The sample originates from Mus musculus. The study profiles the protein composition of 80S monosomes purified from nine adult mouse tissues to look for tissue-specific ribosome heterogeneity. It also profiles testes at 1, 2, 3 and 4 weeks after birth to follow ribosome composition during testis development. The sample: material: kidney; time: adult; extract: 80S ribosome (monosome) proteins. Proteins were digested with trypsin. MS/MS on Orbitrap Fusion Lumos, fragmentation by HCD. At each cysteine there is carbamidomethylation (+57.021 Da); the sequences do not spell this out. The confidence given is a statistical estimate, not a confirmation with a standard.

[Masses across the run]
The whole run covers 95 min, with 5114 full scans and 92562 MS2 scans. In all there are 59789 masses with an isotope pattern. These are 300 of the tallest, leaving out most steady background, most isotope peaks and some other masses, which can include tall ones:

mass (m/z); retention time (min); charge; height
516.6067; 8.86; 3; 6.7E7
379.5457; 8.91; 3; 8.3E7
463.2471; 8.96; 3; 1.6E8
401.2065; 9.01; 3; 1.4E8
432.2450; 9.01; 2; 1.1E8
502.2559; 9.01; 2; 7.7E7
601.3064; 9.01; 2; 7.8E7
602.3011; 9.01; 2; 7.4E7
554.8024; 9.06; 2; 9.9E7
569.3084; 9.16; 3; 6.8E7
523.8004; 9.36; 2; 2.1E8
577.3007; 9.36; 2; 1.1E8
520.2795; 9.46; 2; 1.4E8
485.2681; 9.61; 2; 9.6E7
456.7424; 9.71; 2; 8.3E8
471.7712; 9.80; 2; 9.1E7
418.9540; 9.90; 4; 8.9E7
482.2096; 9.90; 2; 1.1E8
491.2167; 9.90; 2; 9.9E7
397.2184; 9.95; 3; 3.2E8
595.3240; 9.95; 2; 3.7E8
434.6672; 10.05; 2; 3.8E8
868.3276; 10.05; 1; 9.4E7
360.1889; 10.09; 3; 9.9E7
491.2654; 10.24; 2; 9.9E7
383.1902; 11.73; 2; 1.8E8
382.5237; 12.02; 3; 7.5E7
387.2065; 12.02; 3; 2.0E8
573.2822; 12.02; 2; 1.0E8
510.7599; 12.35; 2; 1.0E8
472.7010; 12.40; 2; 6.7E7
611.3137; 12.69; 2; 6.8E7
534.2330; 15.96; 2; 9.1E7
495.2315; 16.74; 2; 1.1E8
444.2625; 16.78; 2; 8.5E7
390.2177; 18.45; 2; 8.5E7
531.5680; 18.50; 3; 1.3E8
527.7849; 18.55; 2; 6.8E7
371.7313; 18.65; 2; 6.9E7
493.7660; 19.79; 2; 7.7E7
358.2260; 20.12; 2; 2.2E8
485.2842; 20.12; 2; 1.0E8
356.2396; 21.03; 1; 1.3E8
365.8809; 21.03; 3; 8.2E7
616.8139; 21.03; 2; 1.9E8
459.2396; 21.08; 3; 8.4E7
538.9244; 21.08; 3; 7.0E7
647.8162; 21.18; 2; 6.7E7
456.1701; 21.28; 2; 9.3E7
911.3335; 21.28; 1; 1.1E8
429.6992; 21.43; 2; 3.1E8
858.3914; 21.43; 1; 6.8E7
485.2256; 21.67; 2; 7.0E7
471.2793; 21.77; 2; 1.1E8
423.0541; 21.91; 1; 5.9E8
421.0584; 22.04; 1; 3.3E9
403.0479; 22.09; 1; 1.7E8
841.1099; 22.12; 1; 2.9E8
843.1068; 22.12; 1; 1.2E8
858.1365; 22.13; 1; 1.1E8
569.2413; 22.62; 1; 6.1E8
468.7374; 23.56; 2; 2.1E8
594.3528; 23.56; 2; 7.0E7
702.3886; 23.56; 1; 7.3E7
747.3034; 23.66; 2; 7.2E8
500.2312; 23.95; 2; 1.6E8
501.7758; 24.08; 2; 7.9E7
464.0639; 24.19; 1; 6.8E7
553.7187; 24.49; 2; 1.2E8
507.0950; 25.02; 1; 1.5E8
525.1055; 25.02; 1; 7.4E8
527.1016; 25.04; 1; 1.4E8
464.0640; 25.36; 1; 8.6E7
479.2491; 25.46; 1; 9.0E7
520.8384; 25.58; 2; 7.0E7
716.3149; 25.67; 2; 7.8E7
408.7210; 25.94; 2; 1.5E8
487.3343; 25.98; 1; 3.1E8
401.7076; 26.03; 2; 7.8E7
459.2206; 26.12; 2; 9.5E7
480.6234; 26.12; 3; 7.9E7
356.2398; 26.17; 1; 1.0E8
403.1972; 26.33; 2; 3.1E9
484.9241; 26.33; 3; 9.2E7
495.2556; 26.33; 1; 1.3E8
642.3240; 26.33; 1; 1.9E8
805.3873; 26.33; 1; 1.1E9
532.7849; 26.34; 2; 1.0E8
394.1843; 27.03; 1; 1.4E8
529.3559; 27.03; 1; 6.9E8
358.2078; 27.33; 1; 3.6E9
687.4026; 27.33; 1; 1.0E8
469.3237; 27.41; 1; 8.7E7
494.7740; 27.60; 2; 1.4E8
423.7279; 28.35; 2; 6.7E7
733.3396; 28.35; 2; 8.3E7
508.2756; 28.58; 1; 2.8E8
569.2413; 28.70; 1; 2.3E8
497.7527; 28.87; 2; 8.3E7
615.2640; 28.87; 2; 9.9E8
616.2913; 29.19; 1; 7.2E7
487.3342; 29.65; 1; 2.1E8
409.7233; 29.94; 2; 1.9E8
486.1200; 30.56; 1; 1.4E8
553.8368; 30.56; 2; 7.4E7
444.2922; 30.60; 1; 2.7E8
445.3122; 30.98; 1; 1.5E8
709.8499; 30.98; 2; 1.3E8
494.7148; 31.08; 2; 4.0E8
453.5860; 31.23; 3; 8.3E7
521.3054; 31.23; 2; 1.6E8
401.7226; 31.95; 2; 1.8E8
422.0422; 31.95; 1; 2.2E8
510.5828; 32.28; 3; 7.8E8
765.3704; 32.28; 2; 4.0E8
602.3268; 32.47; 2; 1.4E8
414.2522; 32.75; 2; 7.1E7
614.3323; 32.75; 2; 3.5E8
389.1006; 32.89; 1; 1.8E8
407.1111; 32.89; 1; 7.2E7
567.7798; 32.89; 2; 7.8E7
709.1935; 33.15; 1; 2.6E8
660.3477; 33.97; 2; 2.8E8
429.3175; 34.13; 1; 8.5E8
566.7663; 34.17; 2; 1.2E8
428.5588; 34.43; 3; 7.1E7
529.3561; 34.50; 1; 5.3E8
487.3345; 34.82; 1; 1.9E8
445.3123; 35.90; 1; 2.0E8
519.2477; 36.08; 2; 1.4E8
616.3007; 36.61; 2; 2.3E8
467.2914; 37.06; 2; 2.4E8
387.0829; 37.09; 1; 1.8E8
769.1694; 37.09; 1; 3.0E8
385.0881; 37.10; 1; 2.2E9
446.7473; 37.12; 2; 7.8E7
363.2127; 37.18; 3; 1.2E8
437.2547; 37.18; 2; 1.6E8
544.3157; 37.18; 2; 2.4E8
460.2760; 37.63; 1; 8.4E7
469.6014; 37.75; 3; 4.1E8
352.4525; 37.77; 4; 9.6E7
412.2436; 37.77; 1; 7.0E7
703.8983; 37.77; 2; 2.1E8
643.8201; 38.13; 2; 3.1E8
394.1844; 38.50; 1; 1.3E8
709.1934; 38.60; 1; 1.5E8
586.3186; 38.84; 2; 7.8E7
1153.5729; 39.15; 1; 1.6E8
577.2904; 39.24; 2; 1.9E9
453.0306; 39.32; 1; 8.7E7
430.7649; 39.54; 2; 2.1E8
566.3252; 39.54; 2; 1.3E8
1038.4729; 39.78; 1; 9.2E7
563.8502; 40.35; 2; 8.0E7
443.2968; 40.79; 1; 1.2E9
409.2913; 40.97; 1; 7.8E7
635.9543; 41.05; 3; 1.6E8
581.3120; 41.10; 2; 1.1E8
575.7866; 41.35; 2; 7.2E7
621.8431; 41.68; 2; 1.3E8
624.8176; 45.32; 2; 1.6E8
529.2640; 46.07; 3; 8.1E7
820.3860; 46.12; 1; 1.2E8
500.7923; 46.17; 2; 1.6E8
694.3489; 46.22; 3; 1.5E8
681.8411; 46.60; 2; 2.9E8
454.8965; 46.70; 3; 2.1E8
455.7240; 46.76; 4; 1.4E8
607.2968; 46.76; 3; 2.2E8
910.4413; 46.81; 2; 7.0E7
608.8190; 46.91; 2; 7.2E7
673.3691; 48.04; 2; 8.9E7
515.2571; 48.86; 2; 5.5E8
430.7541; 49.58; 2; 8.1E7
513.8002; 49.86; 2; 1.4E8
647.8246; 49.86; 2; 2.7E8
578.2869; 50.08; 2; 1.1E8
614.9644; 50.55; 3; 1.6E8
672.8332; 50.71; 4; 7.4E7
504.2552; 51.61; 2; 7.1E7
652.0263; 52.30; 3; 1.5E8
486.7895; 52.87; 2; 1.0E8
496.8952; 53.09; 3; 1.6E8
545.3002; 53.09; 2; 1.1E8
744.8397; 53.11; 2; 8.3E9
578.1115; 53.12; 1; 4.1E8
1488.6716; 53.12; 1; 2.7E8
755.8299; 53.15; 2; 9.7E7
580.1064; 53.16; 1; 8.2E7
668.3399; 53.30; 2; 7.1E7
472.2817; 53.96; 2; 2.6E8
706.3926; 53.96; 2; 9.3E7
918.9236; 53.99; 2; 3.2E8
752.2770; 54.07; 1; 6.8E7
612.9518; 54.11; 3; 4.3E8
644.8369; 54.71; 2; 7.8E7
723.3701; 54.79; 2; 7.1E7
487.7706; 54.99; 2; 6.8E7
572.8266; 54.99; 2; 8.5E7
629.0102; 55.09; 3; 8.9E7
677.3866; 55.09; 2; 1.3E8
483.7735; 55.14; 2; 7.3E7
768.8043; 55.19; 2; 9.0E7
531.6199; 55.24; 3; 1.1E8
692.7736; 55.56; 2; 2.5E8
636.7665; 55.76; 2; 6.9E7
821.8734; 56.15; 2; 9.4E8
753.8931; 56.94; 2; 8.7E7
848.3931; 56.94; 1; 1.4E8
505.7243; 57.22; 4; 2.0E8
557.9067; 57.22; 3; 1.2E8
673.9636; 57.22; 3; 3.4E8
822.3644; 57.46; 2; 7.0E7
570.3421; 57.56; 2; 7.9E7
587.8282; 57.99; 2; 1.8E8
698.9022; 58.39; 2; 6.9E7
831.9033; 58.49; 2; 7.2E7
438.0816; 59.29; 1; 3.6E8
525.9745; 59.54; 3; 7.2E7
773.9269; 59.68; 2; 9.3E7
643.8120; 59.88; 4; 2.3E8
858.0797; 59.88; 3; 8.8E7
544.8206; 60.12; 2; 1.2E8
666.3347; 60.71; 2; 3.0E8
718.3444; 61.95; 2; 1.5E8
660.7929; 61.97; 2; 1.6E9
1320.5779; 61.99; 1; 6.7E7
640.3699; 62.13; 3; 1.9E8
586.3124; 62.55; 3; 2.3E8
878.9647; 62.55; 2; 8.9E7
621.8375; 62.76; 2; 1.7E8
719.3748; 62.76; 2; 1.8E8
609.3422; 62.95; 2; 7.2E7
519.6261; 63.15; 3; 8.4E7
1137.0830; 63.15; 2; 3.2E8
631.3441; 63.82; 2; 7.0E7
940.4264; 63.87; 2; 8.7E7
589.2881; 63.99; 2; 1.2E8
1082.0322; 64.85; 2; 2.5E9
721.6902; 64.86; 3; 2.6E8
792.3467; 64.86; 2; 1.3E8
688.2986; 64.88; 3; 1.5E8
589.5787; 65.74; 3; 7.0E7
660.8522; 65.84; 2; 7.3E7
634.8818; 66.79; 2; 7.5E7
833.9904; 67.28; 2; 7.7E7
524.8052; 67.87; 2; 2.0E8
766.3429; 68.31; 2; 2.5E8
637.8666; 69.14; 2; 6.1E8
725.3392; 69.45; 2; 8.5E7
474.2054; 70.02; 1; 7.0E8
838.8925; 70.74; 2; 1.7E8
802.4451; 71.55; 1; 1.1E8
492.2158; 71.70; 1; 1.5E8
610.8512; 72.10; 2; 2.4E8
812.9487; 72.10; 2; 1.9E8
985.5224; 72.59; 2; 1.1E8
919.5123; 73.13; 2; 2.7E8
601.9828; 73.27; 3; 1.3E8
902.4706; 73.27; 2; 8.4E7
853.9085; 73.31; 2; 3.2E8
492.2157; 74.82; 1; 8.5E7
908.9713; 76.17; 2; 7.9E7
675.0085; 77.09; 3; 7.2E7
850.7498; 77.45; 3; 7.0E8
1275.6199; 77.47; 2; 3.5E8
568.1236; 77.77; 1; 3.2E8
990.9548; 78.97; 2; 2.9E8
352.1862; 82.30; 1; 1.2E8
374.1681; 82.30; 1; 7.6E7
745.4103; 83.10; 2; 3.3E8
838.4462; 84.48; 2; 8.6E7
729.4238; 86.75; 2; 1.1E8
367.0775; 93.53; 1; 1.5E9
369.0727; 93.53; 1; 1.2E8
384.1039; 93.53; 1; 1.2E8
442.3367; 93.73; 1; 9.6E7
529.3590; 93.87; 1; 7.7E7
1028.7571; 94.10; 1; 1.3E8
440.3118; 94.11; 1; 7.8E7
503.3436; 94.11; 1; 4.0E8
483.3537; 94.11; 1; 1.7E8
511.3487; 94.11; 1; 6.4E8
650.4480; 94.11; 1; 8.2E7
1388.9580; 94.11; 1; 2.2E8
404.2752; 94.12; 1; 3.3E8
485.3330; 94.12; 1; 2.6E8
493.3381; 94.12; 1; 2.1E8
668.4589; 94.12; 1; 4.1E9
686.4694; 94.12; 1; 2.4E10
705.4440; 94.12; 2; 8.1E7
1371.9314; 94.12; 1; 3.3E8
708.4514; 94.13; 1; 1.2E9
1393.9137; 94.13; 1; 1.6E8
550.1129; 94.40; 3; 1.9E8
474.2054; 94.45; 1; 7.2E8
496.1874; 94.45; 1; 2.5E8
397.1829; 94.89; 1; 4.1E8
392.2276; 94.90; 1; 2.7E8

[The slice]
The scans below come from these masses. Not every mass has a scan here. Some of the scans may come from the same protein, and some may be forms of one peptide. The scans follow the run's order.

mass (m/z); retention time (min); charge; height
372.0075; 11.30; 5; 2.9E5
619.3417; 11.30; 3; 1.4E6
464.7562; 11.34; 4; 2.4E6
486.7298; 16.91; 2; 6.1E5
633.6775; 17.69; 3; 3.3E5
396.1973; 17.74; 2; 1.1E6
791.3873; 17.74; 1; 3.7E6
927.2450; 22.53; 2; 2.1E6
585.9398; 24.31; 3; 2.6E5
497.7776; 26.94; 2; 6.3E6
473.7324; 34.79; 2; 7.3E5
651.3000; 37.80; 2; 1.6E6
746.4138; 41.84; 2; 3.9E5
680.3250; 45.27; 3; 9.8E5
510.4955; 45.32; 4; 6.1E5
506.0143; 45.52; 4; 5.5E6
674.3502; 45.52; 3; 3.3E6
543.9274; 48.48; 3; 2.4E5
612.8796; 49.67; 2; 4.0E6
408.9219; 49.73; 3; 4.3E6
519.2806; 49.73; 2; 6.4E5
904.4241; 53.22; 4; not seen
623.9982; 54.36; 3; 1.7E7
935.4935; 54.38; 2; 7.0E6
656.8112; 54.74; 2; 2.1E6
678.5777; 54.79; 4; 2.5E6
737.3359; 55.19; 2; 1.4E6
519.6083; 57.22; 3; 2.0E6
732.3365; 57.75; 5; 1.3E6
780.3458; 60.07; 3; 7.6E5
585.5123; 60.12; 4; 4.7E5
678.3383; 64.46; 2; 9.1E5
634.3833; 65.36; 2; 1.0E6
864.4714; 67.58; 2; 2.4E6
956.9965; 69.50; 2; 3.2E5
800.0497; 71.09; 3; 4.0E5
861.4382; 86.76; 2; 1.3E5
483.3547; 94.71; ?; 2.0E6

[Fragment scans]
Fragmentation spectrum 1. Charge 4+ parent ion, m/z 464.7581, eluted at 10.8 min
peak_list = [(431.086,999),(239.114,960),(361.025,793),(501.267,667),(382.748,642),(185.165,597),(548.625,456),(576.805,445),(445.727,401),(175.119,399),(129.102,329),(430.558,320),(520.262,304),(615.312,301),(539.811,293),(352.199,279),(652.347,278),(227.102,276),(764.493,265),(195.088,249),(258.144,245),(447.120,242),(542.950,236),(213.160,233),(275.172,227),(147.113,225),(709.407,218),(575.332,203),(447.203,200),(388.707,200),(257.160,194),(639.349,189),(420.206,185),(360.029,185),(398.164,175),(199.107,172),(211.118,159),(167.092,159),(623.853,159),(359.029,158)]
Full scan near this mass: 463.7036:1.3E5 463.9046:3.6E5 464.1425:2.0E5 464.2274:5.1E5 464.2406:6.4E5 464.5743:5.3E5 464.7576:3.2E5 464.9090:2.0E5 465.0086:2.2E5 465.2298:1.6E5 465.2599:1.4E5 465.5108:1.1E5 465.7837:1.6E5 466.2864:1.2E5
Likeliest peptide: VIPENGPAAQDPHKVKR
Confidence: 90%
Protein: 2-oxoglutarate dehydrogenase complex component E1 (Ogdh, Q60597)
Marked peaks:
175.119 → y1+
185.165 → a2+
213.160 → b2+
382.748 → y6++
398.164 → PENG internal
539.811 → y9++
548.625 → y15+++
575.332 → y10++
623.853 → y11++
764.493 → y6+
Probably mixed in: THLSLSHNPEQK, charge 3, m/z 464.24; its peaks: y1+ 147.113, b2+ 239.114, y2+ 275.172, b3+ 352.199, y4+ 501.267, y5+ 615.312, b6+ 639.349

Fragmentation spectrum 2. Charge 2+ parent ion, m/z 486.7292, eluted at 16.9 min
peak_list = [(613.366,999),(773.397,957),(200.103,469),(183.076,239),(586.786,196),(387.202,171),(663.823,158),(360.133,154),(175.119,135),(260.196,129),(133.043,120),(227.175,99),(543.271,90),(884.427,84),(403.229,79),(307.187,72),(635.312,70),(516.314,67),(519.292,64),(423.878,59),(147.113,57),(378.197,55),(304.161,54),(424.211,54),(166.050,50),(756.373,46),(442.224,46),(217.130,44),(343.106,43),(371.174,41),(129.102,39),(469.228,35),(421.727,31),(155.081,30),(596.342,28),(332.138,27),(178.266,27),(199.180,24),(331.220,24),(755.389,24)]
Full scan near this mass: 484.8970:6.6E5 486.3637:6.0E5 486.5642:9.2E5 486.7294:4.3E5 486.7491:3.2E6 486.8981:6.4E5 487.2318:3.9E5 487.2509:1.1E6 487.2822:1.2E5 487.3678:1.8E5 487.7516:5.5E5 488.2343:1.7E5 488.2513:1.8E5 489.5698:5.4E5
Likeliest peptide: unassigned

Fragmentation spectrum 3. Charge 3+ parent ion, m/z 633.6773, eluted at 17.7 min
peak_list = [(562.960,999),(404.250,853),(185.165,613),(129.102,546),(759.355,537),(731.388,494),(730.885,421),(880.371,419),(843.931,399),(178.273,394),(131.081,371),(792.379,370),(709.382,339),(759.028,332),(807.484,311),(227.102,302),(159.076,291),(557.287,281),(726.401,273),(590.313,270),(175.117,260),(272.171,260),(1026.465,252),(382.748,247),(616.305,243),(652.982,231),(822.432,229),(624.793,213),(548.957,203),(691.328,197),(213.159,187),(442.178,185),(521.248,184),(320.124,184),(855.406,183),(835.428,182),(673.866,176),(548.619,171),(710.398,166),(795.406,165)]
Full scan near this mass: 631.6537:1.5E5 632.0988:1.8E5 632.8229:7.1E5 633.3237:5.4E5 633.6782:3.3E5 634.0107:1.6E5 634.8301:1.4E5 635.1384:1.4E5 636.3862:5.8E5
Likeliest peptide: VIPENGPAAQDPHK(carb)VKR
Confidence: 20%
Next best: VIPENGPAAQDPHKVK(carb)R [20%]
Protein: 2-oxoglutarate dehydrogenase complex component E1 (Ogdh, Q60597), if the peptide is right
Marked peaks, taking the likeliest candidate:
175.117 → y1+
185.165 → a2+
213.159 → b2+
404.250 → y6++
562.960 → y15+++
673.866 → y12++
730.885 → y13++
731.388 → y13++ M+1
795.406 → y14++
807.484 → y6+
835.428 → y15-NH3++
843.931 → y15++

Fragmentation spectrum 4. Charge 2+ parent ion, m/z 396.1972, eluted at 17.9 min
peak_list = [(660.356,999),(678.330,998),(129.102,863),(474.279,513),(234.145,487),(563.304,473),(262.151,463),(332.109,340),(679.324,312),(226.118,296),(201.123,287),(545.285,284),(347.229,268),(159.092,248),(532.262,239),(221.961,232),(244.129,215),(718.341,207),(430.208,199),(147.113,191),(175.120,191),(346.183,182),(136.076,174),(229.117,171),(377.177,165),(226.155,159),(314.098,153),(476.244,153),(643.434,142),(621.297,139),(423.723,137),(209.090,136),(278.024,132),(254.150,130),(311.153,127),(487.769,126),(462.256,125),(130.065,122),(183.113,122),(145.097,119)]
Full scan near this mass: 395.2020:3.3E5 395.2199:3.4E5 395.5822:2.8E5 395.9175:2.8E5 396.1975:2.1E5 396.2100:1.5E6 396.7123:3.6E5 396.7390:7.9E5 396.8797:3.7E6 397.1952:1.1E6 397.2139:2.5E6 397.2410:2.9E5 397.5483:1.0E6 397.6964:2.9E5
Likeliest peptide: (ac)-ATTVDSR
Confidence: 99%
Protein: V-type proton ATPase subunit B, kidney isoform (Atp6v1b1, Q91YH6)
Marked peaks:
175.120 → y1+
262.151 → y2+
377.177 → y3+
476.244 → y4+
678.330 → y6+

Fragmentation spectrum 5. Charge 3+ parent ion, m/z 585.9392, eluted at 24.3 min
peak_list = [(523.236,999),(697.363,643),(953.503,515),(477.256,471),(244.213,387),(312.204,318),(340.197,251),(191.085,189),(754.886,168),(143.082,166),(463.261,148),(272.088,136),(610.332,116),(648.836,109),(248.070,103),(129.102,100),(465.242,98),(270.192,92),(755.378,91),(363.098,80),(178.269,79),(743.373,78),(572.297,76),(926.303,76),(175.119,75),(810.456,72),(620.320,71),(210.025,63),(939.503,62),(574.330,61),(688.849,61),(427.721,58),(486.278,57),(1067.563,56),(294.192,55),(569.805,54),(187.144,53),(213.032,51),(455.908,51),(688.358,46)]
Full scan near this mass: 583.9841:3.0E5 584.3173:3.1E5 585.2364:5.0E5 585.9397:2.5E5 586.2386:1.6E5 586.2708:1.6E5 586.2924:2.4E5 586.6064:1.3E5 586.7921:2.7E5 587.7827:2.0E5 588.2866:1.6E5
Likeliest peptide: SCDPGTAQEHVQAVTR
Confidence: 99%
Protein: V-type proton ATPase subunit B, kidney isoform (Atp6v1b1, Q91YH6)
Marked peaks:
175.119 → y1+
248.070 → b2+
363.098 → b3+
465.242 → y13+++
569.805 → y10++
574.330 → y5+
620.320 → y11++
648.836 → y12++
688.358 → y13-H2O++
688.849 → y13-NH3++
697.363 → y13++
754.886 → y14++
810.456 → y7+
939.503 → y8+
1067.563 → y9+

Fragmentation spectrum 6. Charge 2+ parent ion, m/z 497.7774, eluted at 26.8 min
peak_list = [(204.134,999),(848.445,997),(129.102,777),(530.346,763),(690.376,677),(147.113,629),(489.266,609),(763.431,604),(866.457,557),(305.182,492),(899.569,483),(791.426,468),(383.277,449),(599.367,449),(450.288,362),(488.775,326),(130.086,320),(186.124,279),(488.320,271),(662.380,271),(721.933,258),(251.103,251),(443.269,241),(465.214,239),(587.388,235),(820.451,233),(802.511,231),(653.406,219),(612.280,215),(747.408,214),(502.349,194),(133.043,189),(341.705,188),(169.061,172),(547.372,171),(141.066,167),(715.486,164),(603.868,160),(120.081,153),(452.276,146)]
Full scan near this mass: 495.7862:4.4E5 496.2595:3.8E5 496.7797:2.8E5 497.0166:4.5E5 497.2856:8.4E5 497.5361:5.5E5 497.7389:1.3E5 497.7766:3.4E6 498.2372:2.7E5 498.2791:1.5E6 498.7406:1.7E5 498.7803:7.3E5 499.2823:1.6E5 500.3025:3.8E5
Likeliest peptide: RLLFCTGK
Confidence: 50%
Next best: RLIFCTGK [50%]
Protein: 2-oxoglutarate dehydrogenase complex component E1 (Ogdh, Q60597)
Marked peaks, taking the likeliest candidate:
120.081 → imm(F)
129.102 → y1-H2O+
130.086 → y1-NH3+
133.043 → imm(C(cam))
147.113 → y1+
186.124 → y2-H2O+
204.134 → y2+
305.182 → y3+
383.277 → b3+
465.214 → y4+
488.775 → precursor-H2O++
489.266 → precursor-NH3++
502.349 → a4+
530.346 → b4+
612.280 → y5+
662.380 → a5+
690.376 → b5+
763.431 → a6+
791.426 → b6+
820.451 → a7+
848.445 → b7+
Probably mixed in: ANGTTVHVGIHPSKVVITR, charge 4, m/z 497.29; its peaks: y4+ 488.320, y5+ 587.388, y6+ 715.486, y7+ 802.511, y8+ 899.569

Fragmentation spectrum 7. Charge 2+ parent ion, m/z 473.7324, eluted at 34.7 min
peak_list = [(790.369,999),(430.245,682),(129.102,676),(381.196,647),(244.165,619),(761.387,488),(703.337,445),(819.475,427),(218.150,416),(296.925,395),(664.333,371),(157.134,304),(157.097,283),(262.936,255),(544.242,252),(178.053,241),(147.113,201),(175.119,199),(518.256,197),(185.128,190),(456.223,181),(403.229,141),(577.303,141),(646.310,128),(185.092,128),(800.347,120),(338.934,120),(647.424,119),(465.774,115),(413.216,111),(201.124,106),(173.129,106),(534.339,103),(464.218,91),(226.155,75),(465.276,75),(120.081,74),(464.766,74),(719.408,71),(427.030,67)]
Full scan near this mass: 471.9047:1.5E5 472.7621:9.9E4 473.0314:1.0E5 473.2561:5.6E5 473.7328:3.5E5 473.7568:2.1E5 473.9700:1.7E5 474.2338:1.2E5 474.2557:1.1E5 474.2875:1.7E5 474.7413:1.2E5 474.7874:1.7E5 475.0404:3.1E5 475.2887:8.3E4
Likeliest peptide: (carb)-LSGQDVER
Confidence: 90%
Protein: 2-oxoglutarate dehydrogenase complex component E1 (Ogdh, Q60597)
Marked peaks:
129.102 → a1+
157.097 → b1+
175.119 → y1+
403.229 → y3+
518.256 → y4+
544.242 → b5+
646.310 → y5+
703.337 → y6+
790.369 → y7+

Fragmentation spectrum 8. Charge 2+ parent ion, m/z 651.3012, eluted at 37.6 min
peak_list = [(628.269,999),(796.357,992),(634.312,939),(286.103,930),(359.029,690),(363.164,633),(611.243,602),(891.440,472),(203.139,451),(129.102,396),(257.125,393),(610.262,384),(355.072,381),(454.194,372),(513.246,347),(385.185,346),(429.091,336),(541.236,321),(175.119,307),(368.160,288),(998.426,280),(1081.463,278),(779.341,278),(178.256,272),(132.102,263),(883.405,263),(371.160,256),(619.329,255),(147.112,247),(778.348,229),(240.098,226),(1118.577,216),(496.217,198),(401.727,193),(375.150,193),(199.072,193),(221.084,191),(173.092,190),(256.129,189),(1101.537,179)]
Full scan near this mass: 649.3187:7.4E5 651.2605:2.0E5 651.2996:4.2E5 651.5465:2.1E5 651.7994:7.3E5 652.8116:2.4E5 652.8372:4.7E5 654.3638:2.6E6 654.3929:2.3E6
Likeliest peptide: QGAQQDPASDTAL
Confidence: 99%
Protein: V-type proton ATPase subunit B, kidney isoform (Atp6v1b1, Q91YH6)
Marked peaks:
132.102 → y1+
173.092 → TA internal
203.139 → y2+
240.098 → b3-NH3+
256.129 → PAS internal
257.125 → b3+
368.160 → b4-NH3+
371.160 → DPAS internal
375.150 → ASDT internal
385.185 → b4+
496.217 → b5-NH3+
513.246 → b5+
610.262 → b6-H2O+
611.243 → b6-NH3+
628.269 → b6+
778.348 → b8-H2O+
779.341 → b8-NH3+
796.357 → b8+
883.405 → b9+
998.426 → b10+
1081.463 → b11-H2O+

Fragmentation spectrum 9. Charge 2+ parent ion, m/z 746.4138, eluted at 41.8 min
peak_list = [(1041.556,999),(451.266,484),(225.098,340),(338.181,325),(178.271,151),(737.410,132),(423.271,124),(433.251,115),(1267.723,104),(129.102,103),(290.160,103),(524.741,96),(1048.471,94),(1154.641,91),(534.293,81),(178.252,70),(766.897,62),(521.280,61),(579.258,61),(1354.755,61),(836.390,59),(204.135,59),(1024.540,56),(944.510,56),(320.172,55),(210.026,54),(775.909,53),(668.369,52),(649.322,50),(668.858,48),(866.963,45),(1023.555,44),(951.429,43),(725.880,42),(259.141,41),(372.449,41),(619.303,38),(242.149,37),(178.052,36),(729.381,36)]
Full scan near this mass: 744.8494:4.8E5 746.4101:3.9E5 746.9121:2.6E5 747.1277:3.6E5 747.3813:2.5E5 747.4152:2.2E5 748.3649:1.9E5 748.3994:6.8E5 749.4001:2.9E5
Likeliest peptide: HSLLPPVVDTTQGK
Confidence: 99%
Protein: Carboxylesterase 1C (Ces1c, P23953)
Marked peaks:
129.102 → y1-H2O+
204.135 → y2+
225.098 → b2+
320.172 → b3-H2O+
338.181 → b3+
423.271 → a4+
433.251 → b4-H2O+
451.266 → b4+
521.280 → y10++
534.293 → y5+
737.410 → precursor-H2O++
944.510 → y9+
1023.555 → y10-H2O+
1041.556 → y10+
1154.641 → y11+
1267.723 → y12+
1354.755 → y13+

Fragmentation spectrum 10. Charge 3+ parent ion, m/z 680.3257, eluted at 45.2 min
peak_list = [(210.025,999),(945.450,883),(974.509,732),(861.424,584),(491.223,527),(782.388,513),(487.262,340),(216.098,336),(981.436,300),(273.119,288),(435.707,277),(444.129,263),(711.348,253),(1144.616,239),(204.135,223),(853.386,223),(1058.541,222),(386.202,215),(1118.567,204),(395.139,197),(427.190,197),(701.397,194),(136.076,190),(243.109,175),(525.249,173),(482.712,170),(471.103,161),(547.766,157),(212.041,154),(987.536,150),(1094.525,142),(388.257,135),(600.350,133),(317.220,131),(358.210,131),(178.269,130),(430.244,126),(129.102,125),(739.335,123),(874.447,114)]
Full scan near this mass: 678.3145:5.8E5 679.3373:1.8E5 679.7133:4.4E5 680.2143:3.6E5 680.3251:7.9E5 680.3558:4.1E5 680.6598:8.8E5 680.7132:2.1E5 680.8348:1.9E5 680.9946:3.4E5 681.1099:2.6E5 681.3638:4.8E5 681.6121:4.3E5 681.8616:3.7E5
Likeliest peptide: KDHGDVSNQLYACYAIGK
Confidence: 99%
Protein: V-type proton ATPase subunit B, kidney isoform (Atp6v1b1, Q91YH6)
Marked peaks:
129.102 → y1-H2O+
136.076 → imm(Y)
204.135 → y2+
243.109 → NQ internal
317.220 → y3+
388.257 → y4+
395.139 → YAC internal
427.190 → b8++
482.712 → b9-NH3++
491.223 → b9++
547.766 → b10++
711.348 → y6+
739.335 → b7+
782.388 → y7+
853.386 → b8+
945.450 → y8+
981.436 → b9+
1058.541 → y9+
1094.525 → b10+
Probably mixed in: NTGIICTIGPASR, charge 2, m/z 680.36; its peaks: b2+ 216.098, b3+ 273.119, b4+ 386.202, y4+ 430.244, y5+ 487.262, y6+ 600.350, y7+ 701.397, y8+ 861.424, y9+ 974.509, y11+ 1144.616

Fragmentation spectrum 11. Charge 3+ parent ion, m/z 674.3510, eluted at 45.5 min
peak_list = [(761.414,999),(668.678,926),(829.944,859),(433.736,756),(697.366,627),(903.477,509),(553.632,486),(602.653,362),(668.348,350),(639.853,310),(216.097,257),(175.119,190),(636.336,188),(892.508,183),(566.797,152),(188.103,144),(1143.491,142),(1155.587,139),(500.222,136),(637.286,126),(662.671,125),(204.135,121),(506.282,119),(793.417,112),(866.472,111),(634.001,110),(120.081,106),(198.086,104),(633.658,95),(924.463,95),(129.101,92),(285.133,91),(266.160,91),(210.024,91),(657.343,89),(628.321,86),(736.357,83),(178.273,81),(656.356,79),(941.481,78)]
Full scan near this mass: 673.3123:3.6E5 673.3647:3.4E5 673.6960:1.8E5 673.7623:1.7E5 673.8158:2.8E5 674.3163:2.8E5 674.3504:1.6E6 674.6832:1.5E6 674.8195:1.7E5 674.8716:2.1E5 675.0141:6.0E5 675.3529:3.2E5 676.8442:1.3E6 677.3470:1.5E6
Likeliest peptide: NTFHKDVVVDLVCYRR
Confidence: 99%
Protein: 2-oxoglutarate dehydrogenase complex component E1 (Ogdh, Q60597)
Marked peaks:
120.081 → imm(F)
175.119 → y1+
188.103 → a2+
198.086 → b2-H2O+
216.097 → b2+
266.160 → HK internal
285.133 → FH internal
433.736 → y6++
500.222 → b4+
553.632 → y13+++
602.653 → y14+++
628.321 → b5+
636.336 → y15+++
637.286 → y4-NH3+
639.853 → y10++
668.348 → precursor-H2O+++
668.678 → precursor-NH3+++
697.366 → y11++
736.357 → y5-NH3+
761.414 → y12++
829.944 → y13++
866.472 → y6+
903.477 → y14++
924.463 → b8-NH3+
941.481 → b8+
1155.587 → b10+

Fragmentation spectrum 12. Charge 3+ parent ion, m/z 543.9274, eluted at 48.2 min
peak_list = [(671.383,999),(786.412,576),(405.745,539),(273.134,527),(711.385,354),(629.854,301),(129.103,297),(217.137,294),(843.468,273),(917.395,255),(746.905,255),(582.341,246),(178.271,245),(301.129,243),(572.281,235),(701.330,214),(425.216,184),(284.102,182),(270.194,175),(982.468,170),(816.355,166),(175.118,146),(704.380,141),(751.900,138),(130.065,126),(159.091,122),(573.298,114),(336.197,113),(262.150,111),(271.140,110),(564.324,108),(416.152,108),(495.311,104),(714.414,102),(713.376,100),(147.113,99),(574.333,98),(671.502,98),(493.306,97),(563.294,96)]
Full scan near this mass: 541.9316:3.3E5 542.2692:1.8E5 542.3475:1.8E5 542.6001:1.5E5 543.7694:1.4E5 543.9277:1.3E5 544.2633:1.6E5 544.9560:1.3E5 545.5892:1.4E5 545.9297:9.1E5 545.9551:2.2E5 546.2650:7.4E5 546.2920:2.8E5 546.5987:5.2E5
Likeliest peptide: RIPQSMTDEFYSR
Confidence: 99%
Protein: V-type proton ATPase subunit B, kidney isoform (Atp6v1b1, Q91YH6)
Marked peaks:
175.118 → y1+
262.150 → y2+
270.194 → b2+
425.216 → y3+
495.311 → b4+
564.324 → b5-H2O+
572.281 → y4+
582.341 → b5+
701.330 → y5+
713.376 → b6+
816.355 → y6+
917.395 → y7+

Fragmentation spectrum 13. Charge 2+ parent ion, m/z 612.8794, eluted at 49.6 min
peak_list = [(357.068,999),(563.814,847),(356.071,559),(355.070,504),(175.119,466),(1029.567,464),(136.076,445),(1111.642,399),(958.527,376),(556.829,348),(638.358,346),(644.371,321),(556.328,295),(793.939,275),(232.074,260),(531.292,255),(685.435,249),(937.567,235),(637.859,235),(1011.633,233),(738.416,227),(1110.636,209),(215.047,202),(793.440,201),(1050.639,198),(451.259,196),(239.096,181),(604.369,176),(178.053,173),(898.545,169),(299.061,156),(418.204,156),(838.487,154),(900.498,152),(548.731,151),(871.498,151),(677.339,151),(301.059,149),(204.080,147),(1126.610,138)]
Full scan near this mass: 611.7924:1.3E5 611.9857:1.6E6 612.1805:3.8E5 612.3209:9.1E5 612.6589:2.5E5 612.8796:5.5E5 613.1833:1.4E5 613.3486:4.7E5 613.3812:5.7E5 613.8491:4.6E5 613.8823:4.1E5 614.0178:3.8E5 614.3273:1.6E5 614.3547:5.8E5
Likeliest peptide: GRLNVLANVIR
Confidence: 99%
Protein: 2-oxoglutarate dehydrogenase complex component E1 (Ogdh, Q60597)
Marked peaks:
175.119 → y1+
604.369 → precursor-NH3++
685.435 → y6+
838.487 → b8+
898.545 → y8+
1011.633 → y9+
1050.639 → b10+

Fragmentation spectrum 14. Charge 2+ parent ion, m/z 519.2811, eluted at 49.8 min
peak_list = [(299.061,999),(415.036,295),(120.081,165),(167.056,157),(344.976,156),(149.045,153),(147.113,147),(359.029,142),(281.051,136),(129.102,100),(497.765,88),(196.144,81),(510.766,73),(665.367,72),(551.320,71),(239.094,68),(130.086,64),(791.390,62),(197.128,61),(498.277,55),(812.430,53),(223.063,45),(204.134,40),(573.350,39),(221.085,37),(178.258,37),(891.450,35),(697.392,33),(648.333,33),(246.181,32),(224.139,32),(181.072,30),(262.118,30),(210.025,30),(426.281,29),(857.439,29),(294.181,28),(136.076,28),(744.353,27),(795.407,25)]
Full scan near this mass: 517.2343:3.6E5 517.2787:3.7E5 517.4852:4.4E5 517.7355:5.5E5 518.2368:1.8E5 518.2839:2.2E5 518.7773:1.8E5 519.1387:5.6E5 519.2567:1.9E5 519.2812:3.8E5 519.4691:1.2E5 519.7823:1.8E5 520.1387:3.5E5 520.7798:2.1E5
Likeliest peptide: (carb)-RLLFCTGK
Confidence: 45%
Next best: (carb)-RLIFCTGK [15%]
Protein: 2-oxoglutarate dehydrogenase complex component E1 (Ogdh, Q60597), if the peptide is right
Marked peaks, taking the likeliest candidate:
120.081 → imm(F)
129.102 → y1-H2O+
130.086 → y1-NH3+
147.113 → y1+
204.134 → y2+
426.281 → b3+
510.766 → precursor-NH3++
573.350 → b4+
891.450 → b7+

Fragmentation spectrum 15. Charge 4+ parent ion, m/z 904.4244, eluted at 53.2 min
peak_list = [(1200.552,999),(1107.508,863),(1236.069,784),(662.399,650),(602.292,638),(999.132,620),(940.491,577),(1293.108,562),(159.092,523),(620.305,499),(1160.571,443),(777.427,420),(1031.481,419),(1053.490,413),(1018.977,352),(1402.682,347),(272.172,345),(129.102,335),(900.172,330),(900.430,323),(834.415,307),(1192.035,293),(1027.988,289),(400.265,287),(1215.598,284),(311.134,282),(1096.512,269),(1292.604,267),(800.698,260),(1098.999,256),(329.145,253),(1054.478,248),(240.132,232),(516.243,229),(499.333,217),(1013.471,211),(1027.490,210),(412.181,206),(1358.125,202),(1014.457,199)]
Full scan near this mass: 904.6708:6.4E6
Likeliest peptide: EAQKYPNAELAWCQEEHKNQGYYDYVKPR
Confidence: 99%
Protein: 2-oxoglutarate dehydrogenase complex component E1 (Ogdh, Q60597)
Marked peaks:
159.092 → imm(W)
272.172 → y2+
311.134 → b3-H2O+
329.145 → b3+
400.265 → y3+
412.181 → PNAE internal
499.333 → y4+
516.243 → b9++
602.292 → b5-H2O+
620.305 → b5+
662.399 → y5+
777.427 → y6+
800.698 → y18+++
834.415 → y13++
900.172 → precursor-NH3++++
900.430 → precursor-NH3++++ M+1
940.491 → y7+
999.132 → y24+++
1013.471 → b9-H2O+
1014.457 → b9-NH3+
1018.977 → y16-NH3++
1027.490 → y16++
1027.988 → y16++ M+1
1031.481 → b9+
1053.490 → y25+++
1098.999 → y17-NH3++
1107.508 → y17++
1160.571 → y9+
1192.035 → y18-NH3++
1200.552 → y18++
1215.598 → b11+
1236.069 → y19++
1292.604 → y20++
1293.108 → y20++ M+1
1402.682 → y11+

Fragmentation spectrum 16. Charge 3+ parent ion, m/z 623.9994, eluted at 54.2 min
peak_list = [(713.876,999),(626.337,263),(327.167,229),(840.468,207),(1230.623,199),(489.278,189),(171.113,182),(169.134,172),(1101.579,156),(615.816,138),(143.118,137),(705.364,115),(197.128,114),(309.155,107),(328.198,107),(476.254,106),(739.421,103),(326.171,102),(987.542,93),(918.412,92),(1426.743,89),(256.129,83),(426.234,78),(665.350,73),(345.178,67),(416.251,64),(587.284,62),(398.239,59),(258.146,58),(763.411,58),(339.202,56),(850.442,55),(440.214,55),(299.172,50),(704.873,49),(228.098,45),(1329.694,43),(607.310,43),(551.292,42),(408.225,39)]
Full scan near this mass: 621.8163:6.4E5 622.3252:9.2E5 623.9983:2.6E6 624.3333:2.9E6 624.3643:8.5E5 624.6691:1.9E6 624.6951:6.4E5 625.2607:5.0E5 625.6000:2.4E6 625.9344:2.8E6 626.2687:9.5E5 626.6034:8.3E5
Likeliest peptide: VASSVPVENFTIHGGLSR
Confidence: 99%
Protein: 2-oxoglutarate dehydrogenase complex component E1 (Ogdh, Q60597)
Marked peaks:
143.118 → a2+
169.134 → VP-CO internal
171.113 → b2+
197.128 → VP internal
258.146 → b3+
326.171 → PVE internal
327.167 → b4-H2O+
345.178 → b4+
426.234 → b5-H2O+
440.214 → PVEN internal
476.254 → NFTI internal
489.278 → y5+
551.292 → y10++
587.284 → PVENF internal
615.816 → y11++
626.337 → y6+
665.350 → y12++
704.873 → y13-H2O++
705.364 → y13-NH3++
713.876 → y13++
739.421 → y7+
763.411 → y14++
840.468 → y8+
850.442 → y16++
987.542 → y9+
1101.579 → y10+
1230.623 → y11+
1329.694 → y12+
1426.743 → y13+

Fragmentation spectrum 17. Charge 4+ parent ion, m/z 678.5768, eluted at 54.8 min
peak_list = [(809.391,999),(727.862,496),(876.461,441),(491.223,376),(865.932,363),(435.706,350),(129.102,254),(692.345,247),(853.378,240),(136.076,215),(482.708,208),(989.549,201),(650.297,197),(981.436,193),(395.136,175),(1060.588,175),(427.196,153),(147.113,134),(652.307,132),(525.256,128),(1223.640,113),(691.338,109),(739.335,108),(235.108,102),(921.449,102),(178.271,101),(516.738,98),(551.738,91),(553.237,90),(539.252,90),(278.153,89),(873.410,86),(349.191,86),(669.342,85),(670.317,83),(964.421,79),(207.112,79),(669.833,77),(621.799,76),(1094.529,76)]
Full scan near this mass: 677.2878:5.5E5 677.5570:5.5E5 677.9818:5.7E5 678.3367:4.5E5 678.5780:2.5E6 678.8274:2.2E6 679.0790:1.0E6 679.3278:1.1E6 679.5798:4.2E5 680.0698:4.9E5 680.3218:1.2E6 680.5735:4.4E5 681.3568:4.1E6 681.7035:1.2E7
Relative to scan 10, this peptide measures about 672.32 Da heavier. Recurring here: scan 10's b7+, b8+, b8++, b9+, b9++ and b10+. Moved by the same mass: scan 10's y2+ to 876.461 (y8+ here), y3+ to 989.549 (y9+ here), y4+ to 1060.588 (y10+ here).
Likeliest peptide: KDHGDVSNQLYACYAIGKDVQAMK
Confidence: 99%
Protein: V-type proton ATPase subunit B, kidney isoform (Atp6v1b1, Q91YH6)
Marked peaks:
129.102 → y1-H2O+
136.076 → imm(Y)
147.113 → y1+
207.112 → YA-CO internal
235.108 → YA internal
278.153 → y2+
349.191 → y3+
395.136 → YAC internal
427.196 → b8++
482.708 → b9-NH3++
491.223 → b9++
539.252 → b10-NH3++
553.237 → b5+
652.307 → b6+
691.338 → y6+
692.345 → y12++
727.862 → y13++
739.335 → b7+
809.391 → y14++
853.378 → b8+
865.932 → y15++
876.461 → y8+
921.449 → y16-NH3++
964.421 → b9-NH3+
981.436 → b9+
989.549 → y9+
1060.588 → y10+
1094.529 → b10+
1223.640 → y11+

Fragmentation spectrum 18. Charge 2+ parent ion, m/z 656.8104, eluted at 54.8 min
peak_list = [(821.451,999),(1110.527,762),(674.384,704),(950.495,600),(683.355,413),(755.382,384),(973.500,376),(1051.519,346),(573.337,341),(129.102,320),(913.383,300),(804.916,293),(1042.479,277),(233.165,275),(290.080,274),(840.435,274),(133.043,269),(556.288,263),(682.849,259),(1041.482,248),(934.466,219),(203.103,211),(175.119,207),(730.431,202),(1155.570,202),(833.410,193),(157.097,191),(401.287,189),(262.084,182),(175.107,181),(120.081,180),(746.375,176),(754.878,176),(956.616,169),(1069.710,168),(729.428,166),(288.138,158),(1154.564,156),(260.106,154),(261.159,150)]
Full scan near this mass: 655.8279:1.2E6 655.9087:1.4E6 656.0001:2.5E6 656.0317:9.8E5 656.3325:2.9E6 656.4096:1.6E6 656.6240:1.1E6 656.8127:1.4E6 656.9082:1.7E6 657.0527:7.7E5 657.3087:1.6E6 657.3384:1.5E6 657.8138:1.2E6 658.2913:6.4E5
Likeliest peptide: TTCEFTGDILR
Confidence: 99%
Protein: V-type proton ATPase subunit B, kidney isoform (Atp6v1b1, Q91YH6)
Marked peaks:
120.081 → imm(F)
133.043 → imm(C(cam))
175.107 → a2+
175.119 → y1+
203.103 → b2+
401.287 → y3+
573.337 → y5+
674.384 → y6+
821.451 → y7+
950.495 → y8+
1110.527 → y9+
Probably mixed in: VGMAVGSPLLKDNVCYSR, charge 3, m/z 656.00; its peaks: b2+ 157.097, b3+ 288.138, y7+ 913.383, y8+ 1041.482, y9+ 1154.564

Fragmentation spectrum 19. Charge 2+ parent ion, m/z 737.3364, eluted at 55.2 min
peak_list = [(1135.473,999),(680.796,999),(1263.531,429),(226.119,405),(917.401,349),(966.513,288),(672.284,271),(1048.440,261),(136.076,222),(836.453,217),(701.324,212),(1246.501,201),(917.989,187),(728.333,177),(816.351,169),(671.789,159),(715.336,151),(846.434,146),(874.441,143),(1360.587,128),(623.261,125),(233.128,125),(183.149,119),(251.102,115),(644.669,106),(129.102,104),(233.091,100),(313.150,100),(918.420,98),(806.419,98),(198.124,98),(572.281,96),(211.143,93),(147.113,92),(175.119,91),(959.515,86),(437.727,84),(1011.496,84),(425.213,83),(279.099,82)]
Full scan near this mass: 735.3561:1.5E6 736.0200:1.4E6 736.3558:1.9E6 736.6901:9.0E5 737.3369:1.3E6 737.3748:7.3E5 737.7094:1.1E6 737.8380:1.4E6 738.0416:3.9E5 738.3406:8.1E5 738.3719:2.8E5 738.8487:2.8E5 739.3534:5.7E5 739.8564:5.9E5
Compared with scan 12, this peptide measures about 156.10 Da lighter. Shared peaks include that scan's y1+, y3+, y4+, y5+, y6+ and y7+.
Likeliest peptide: IPQSMTDEFYSR
Confidence: 99%
Protein: V-type proton ATPase subunit B, kidney isoform (Atp6v1b1, Q91YH6)
Marked peaks:
136.076 → imm(Y)
175.119 → y1+
183.149 → a2+
198.124 → PQ-CO internal
211.143 → b2+
226.119 → PQ internal
233.091 → YS-H2O internal
251.102 → YS internal
313.150 → PQS internal
425.213 → y3+
572.281 → y4+
623.261 → y10-H2O++
671.789 → y11-H2O++
672.284 → y11-NH3++
680.796 → y11++
701.324 → y5+
728.333 → precursor-H2O++
816.351 → y6+
917.401 → y7+
1048.440 → y8+
1135.473 → y9+
1246.501 → y10-NH3+
1263.531 → y10+
1360.587 → y11+

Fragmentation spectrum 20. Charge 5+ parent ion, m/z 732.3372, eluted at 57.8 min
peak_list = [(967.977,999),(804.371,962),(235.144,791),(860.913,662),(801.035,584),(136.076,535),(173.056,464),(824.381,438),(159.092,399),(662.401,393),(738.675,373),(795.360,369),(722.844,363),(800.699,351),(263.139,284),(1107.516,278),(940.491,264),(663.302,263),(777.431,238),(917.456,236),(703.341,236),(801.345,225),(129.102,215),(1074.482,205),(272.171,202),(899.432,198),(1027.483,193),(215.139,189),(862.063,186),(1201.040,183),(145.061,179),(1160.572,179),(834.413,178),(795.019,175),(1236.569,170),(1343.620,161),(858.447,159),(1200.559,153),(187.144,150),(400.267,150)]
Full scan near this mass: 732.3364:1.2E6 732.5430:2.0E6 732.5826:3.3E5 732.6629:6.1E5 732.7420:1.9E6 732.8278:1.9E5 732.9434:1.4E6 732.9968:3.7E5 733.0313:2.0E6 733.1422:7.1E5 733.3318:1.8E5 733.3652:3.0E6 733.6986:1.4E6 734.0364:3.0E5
Against scan 15, the neutral mass is about 42.98 Da heavier. Shared peaks include scan 15's y6+, y7+, y9+, y13++, y16++, y17++, y18++ and y18+++. Shifted by that mass: that scan's b5+ to 663.302, b9+ to 1074.482.
Likeliest peptide: (carb)-EAQKYPNAELAWCQEEHKNQGYYDYVKPR
Confidence: 80%
Protein: 2-oxoglutarate dehydrogenase complex component E1 (Ogdh, Q60597), if the peptide is right
Marked peaks:
136.076 → imm(Y)
145.061 → a1+
159.092 → imm(W)
173.056 → b1+
235.144 → YV-CO internal
263.139 → YV internal
272.171 → y2+
400.267 → y3+
662.401 → y5+
663.302 → b5+
722.844 → b12++
738.675 → y17+++
777.431 → y6+
800.699 → y18+++
801.035 → y18+++ M+1
824.381 → y19+++
834.413 → y13++
862.063 → y20+++
940.491 → y7+
1027.483 → y16++
1074.482 → b9+
1107.516 → y17++
1160.572 → y9+
1200.559 → y18++

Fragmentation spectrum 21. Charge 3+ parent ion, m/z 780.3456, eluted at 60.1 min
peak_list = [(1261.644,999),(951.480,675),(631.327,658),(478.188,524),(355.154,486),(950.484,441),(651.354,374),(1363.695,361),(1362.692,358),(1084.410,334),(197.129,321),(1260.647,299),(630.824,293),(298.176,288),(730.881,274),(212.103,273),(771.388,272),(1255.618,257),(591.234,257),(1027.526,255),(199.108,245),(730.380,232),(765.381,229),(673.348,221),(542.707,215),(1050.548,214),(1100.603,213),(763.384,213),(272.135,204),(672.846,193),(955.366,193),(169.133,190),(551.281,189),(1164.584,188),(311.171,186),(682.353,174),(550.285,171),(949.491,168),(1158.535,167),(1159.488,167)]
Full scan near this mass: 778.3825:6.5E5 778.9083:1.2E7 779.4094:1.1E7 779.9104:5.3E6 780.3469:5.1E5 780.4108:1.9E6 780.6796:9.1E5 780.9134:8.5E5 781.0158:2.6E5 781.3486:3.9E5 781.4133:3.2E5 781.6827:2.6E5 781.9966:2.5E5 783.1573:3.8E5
Likeliest peptide: RN(deam)GHNEMDEPMFTQPLMYK
Confidence: 85%
Protein: 2-oxoglutarate dehydrogenase complex component E1 (Ogdh, Q60597)
Marked peaks:
272.135 → b2+
355.154 → b6++
478.188 → b8++
542.707 → b9++
591.234 → b10++
651.354 → y5+
955.366 → b8+
1027.526 → y8+
1084.410 → b9+
1255.618 → y10+

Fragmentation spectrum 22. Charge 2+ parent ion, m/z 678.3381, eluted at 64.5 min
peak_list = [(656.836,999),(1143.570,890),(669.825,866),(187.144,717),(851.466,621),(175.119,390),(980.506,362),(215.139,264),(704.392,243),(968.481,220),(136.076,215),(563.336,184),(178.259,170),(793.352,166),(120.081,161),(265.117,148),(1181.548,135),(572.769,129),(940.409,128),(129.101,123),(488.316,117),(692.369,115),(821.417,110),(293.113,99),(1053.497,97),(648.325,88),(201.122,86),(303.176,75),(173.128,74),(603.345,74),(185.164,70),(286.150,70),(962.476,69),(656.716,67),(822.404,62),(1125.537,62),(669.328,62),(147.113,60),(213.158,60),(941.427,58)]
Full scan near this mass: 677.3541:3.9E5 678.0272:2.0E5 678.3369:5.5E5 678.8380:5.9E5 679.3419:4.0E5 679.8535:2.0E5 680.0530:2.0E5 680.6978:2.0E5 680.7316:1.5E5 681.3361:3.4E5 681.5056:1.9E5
Likeliest peptide: (carb)-STRFEEFLQR
Confidence: 50%
Protein: 2-oxoglutarate dehydrogenase complex component E1 (Ogdh, Q60597), if the peptide is right
Marked peaks:
120.081 → imm(F)
175.119 → y1+
286.150 → y2-NH3+
303.176 → y2+
563.336 → y4+
669.328 → precursor-H2O++
669.825 → precursor-NH3++
692.369 → y5+
793.352 → b6+
821.417 → y6+
940.409 → b7+
968.481 → y7+
1053.497 → b8+
1181.548 → b9+

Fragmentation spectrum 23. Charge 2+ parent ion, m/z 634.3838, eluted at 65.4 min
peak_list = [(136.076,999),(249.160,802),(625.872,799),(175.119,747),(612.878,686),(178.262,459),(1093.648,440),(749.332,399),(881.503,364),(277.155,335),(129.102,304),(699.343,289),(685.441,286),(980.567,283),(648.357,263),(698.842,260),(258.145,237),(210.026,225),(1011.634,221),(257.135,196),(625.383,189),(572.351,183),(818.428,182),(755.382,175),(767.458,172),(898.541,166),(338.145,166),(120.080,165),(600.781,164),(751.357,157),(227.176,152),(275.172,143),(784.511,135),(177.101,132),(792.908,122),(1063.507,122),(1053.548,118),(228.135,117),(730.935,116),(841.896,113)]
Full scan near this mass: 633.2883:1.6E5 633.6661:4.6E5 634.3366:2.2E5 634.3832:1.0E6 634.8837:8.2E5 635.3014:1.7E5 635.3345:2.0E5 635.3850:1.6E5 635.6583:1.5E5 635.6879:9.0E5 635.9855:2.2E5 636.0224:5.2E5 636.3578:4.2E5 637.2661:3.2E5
Likeliest peptide: (carb)-GRLNVLANVIR
Confidence: 45%
Protein: 2-oxoglutarate dehydrogenase complex component E1 (Ogdh, Q60597), if the peptide is right
Marked peaks:
175.119 → y1+
257.135 → b2+
572.351 → y5+
625.383 → precursor-H2O++
625.872 → precursor-NH3++
685.441 → y6+
767.458 → b7+
784.511 → y7+
881.503 → b8+
898.541 → y8+
980.567 → b9+
1011.634 → y9+
1093.648 → b10+

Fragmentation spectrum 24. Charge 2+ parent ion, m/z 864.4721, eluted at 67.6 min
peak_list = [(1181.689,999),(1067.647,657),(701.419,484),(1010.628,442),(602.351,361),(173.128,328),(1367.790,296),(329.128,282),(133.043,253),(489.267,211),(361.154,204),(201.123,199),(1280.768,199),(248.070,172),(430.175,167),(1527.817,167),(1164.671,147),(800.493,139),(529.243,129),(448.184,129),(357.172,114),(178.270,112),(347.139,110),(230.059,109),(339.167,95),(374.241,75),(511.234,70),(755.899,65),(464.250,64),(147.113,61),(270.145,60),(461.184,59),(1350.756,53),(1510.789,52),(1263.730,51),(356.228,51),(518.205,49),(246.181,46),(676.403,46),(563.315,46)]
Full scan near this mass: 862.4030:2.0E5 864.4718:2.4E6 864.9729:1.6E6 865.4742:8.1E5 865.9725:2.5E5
Likeliest peptide: TVCSVNGPLVVLDQVK
Confidence: 99%
Protein: V-type proton ATPase subunit B, kidney isoform (Atp6v1b1, Q91YH6)
Marked peaks:
133.043 → imm(C(cam))
147.113 → y1+
173.128 → a2+
201.123 → b2+
230.059 → CS-H2O internal
246.181 → y2+
248.070 → CS internal
329.128 → VCS-H2O internal
347.139 → VCS internal
356.228 → y3-H2O+
361.154 → b3+
374.241 → y3+
430.175 → b4-H2O+
448.184 → b4+
461.184 → CSVN internal
489.267 → y4+
529.243 → b5-H2O+
602.351 → y5+
701.419 → y6+
755.899 → y14-NH3++
800.493 → y7+
1010.628 → y9+
1067.647 → y10+
1164.671 → y11-NH3+
1181.689 → y11+
1263.730 → y12-NH3+
1280.768 → y12+
1350.756 → y13-NH3+
1367.790 → y13+
1510.789 → y14-NH3+
1527.817 → y14+

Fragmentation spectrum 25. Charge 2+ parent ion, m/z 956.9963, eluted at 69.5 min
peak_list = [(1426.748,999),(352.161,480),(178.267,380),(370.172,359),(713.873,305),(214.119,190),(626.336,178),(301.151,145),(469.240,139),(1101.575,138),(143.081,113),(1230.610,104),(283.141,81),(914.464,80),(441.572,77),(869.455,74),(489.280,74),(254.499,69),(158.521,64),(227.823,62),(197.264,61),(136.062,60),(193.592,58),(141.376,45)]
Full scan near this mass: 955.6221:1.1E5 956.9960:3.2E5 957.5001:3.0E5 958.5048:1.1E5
Likeliest peptide: (carb)-VASSVPVENFTIHGGLSR
Confidence: 40%
Protein: 2-oxoglutarate dehydrogenase complex component E1 (Ogdh, Q60597), if the peptide is right
Marked peaks:
143.081 → b1+
214.119 → b2+
283.141 → b3-H2O+
301.151 → b3+
370.172 → b4-H2O+
469.240 → b5-H2O+
489.280 → y5+
626.336 → y6+
713.873 → y13++
1101.575 → y10+
1230.610 → y11+
1426.748 → y13+

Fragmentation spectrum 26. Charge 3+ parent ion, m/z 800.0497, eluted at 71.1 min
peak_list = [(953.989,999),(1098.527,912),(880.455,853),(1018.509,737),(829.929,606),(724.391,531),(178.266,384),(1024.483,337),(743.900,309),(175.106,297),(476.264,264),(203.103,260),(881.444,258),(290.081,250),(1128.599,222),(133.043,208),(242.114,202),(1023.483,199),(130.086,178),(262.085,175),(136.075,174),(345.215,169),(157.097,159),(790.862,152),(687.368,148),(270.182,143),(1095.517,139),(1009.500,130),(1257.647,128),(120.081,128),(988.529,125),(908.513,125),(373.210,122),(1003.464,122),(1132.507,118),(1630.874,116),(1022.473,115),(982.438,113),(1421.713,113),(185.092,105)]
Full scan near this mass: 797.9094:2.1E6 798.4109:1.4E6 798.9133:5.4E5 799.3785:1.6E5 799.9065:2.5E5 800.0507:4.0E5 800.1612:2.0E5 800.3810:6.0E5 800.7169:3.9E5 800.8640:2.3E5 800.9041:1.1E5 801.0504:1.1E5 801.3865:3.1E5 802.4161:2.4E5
Likeliest peptide: TTCEFTGDILRTPVSEDMLGR
Confidence: 90%
Protein: V-type proton ATPase subunit B, kidney isoform (Atp6v1b1, Q91YH6)
Marked peaks:
120.081 → imm(F)
133.043 → imm(C(cam))
175.106 → a2+
185.092 → b2-H2O+
203.103 → b2+
262.085 → TC internal
290.081 → CE internal
476.264 → y4+
687.368 → y12++
743.900 → y13++
829.929 → y15++
880.455 → y16++
953.989 → y17++
1009.500 → y18-H2O++
1018.509 → y18++
1098.527 → y19++

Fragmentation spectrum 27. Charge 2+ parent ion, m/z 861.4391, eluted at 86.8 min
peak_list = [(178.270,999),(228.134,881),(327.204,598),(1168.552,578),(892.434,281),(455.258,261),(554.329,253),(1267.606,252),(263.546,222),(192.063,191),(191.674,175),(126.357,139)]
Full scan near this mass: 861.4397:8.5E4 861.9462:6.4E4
Likeliest peptide: (carb)-AIVQVFEGTSGIDSQK
Confidence: 40%
Protein: V-type proton ATPase subunit B, kidney isoform (Atp6v1b1, Q91YH6), if the peptide is right
Marked peaks:
228.134 → b2+
327.204 → b3+
455.258 → b4+
554.329 → b5+
892.434 → y9+
1168.552 → y11+
1267.606 → y12+

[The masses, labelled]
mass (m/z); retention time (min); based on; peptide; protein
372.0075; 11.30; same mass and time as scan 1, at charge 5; VIPENGPAAQDPHKVKR; Ogdh
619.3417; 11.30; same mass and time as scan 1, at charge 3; VIPENGPAAQDPHKVKR; Ogdh
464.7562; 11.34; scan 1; VIPENGPAAQDPHKVKR; Ogdh
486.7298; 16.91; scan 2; not assigned; -
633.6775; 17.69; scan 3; VIPENGPAAQDPHK(carb)VKR (only a guess); Ogdh, if the peptide is right
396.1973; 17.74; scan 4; (ac)-ATTVDSR; Atp6v1b1
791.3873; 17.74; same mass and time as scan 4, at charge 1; (ac)-ATTVDSR; Atp6v1b1
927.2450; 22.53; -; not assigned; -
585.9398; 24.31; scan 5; SCDPGTAQEHVQAVTR; Atp6v1b1
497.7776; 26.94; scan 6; RLLFCTGK (I or L uncertain); Ogdh
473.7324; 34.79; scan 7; (carb)-LSGQDVER; Ogdh
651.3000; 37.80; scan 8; QGAQQDPASDTAL; Atp6v1b1
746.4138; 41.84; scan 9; HSLLPPVVDTTQGK; Ces1c
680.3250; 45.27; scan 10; KDHGDVSNQLYACYAIGK; Atp6v1b1
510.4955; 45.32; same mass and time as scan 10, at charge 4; KDHGDVSNQLYACYAIGK; Atp6v1b1
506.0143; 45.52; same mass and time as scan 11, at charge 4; NTFHKDVVVDLVCYRR; Ogdh
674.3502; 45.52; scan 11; NTFHKDVVVDLVCYRR; Ogdh
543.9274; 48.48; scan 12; RIPQSMTDEFYSR; Atp6v1b1
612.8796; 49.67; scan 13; GRLNVLANVIR; Ogdh
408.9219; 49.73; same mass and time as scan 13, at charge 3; GRLNVLANVIR; Ogdh
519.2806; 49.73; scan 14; (carb)-RLLFCTGK (only a guess); Ogdh, if the peptide is right
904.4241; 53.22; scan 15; EAQKYPNAELAWCQEEHKNQGYYDYVKPR; Ogdh
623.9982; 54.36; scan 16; VASSVPVENFTIHGGLSR; Ogdh
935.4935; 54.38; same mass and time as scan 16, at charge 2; VASSVPVENFTIHGGLSR; Ogdh
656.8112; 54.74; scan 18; TTCEFTGDILR; Atp6v1b1
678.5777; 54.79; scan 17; KDHGDVSNQLYACYAIGKDVQAMK; Atp6v1b1
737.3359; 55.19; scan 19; IPQSMTDEFYSR; Atp6v1b1
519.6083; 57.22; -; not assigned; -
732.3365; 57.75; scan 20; (carb)-EAQKYPNAELAWCQEEHKNQGYYDYVKPR (uncertain); Ogdh, if the peptide is right
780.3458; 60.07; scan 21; RN(deam)GHNEMDEPMFTQPLMYK; Ogdh
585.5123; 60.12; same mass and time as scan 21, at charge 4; RN(deam)GHNEMDEPMFTQPLMYK; Ogdh
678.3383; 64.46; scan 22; (carb)-STRFEEFLQR (uncertain); Ogdh, if the peptide is right
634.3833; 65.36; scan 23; (carb)-GRLNVLANVIR (only a guess); Ogdh, if the peptide is right
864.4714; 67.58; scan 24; TVCSVNGPLVVLDQVK; Atp6v1b1
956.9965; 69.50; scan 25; (carb)-VASSVPVENFTIHGGLSR (only a guess); Ogdh, if the peptide is right
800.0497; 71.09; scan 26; TTCEFTGDILRTPVSEDMLGR; Atp6v1b1
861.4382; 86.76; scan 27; (carb)-AIVQVFEGTSGIDSQK (only a guess); Atp6v1b1, if the peptide is right
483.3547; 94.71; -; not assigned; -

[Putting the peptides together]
- Scans 1, 6, 7, 11, 13, 15, 16 and 21: 8 peptides of 2-oxoglutarate dehydrogenase complex component E1 (Ogdh, Q60597). These scans cover residues 313-323, 495-528, 620-637, 673-680, 884-907 and 944-972 of its 1023 residues. Scans 3, 14, 20, 22, 23 and 25 may belong here too.
- Scans 4, 5, 8, 10, 12, 17, 18, 19, 24 and 26: 10 peptides of V-type proton ATPase subunit B, kidney isoform (Atp6v1b1, Q91YH6). These scans cover residues 2-8, 16-31, 43-58, 104-124, 407-430 and 488-513 of its 513 residues. Scan 27 may belong here too.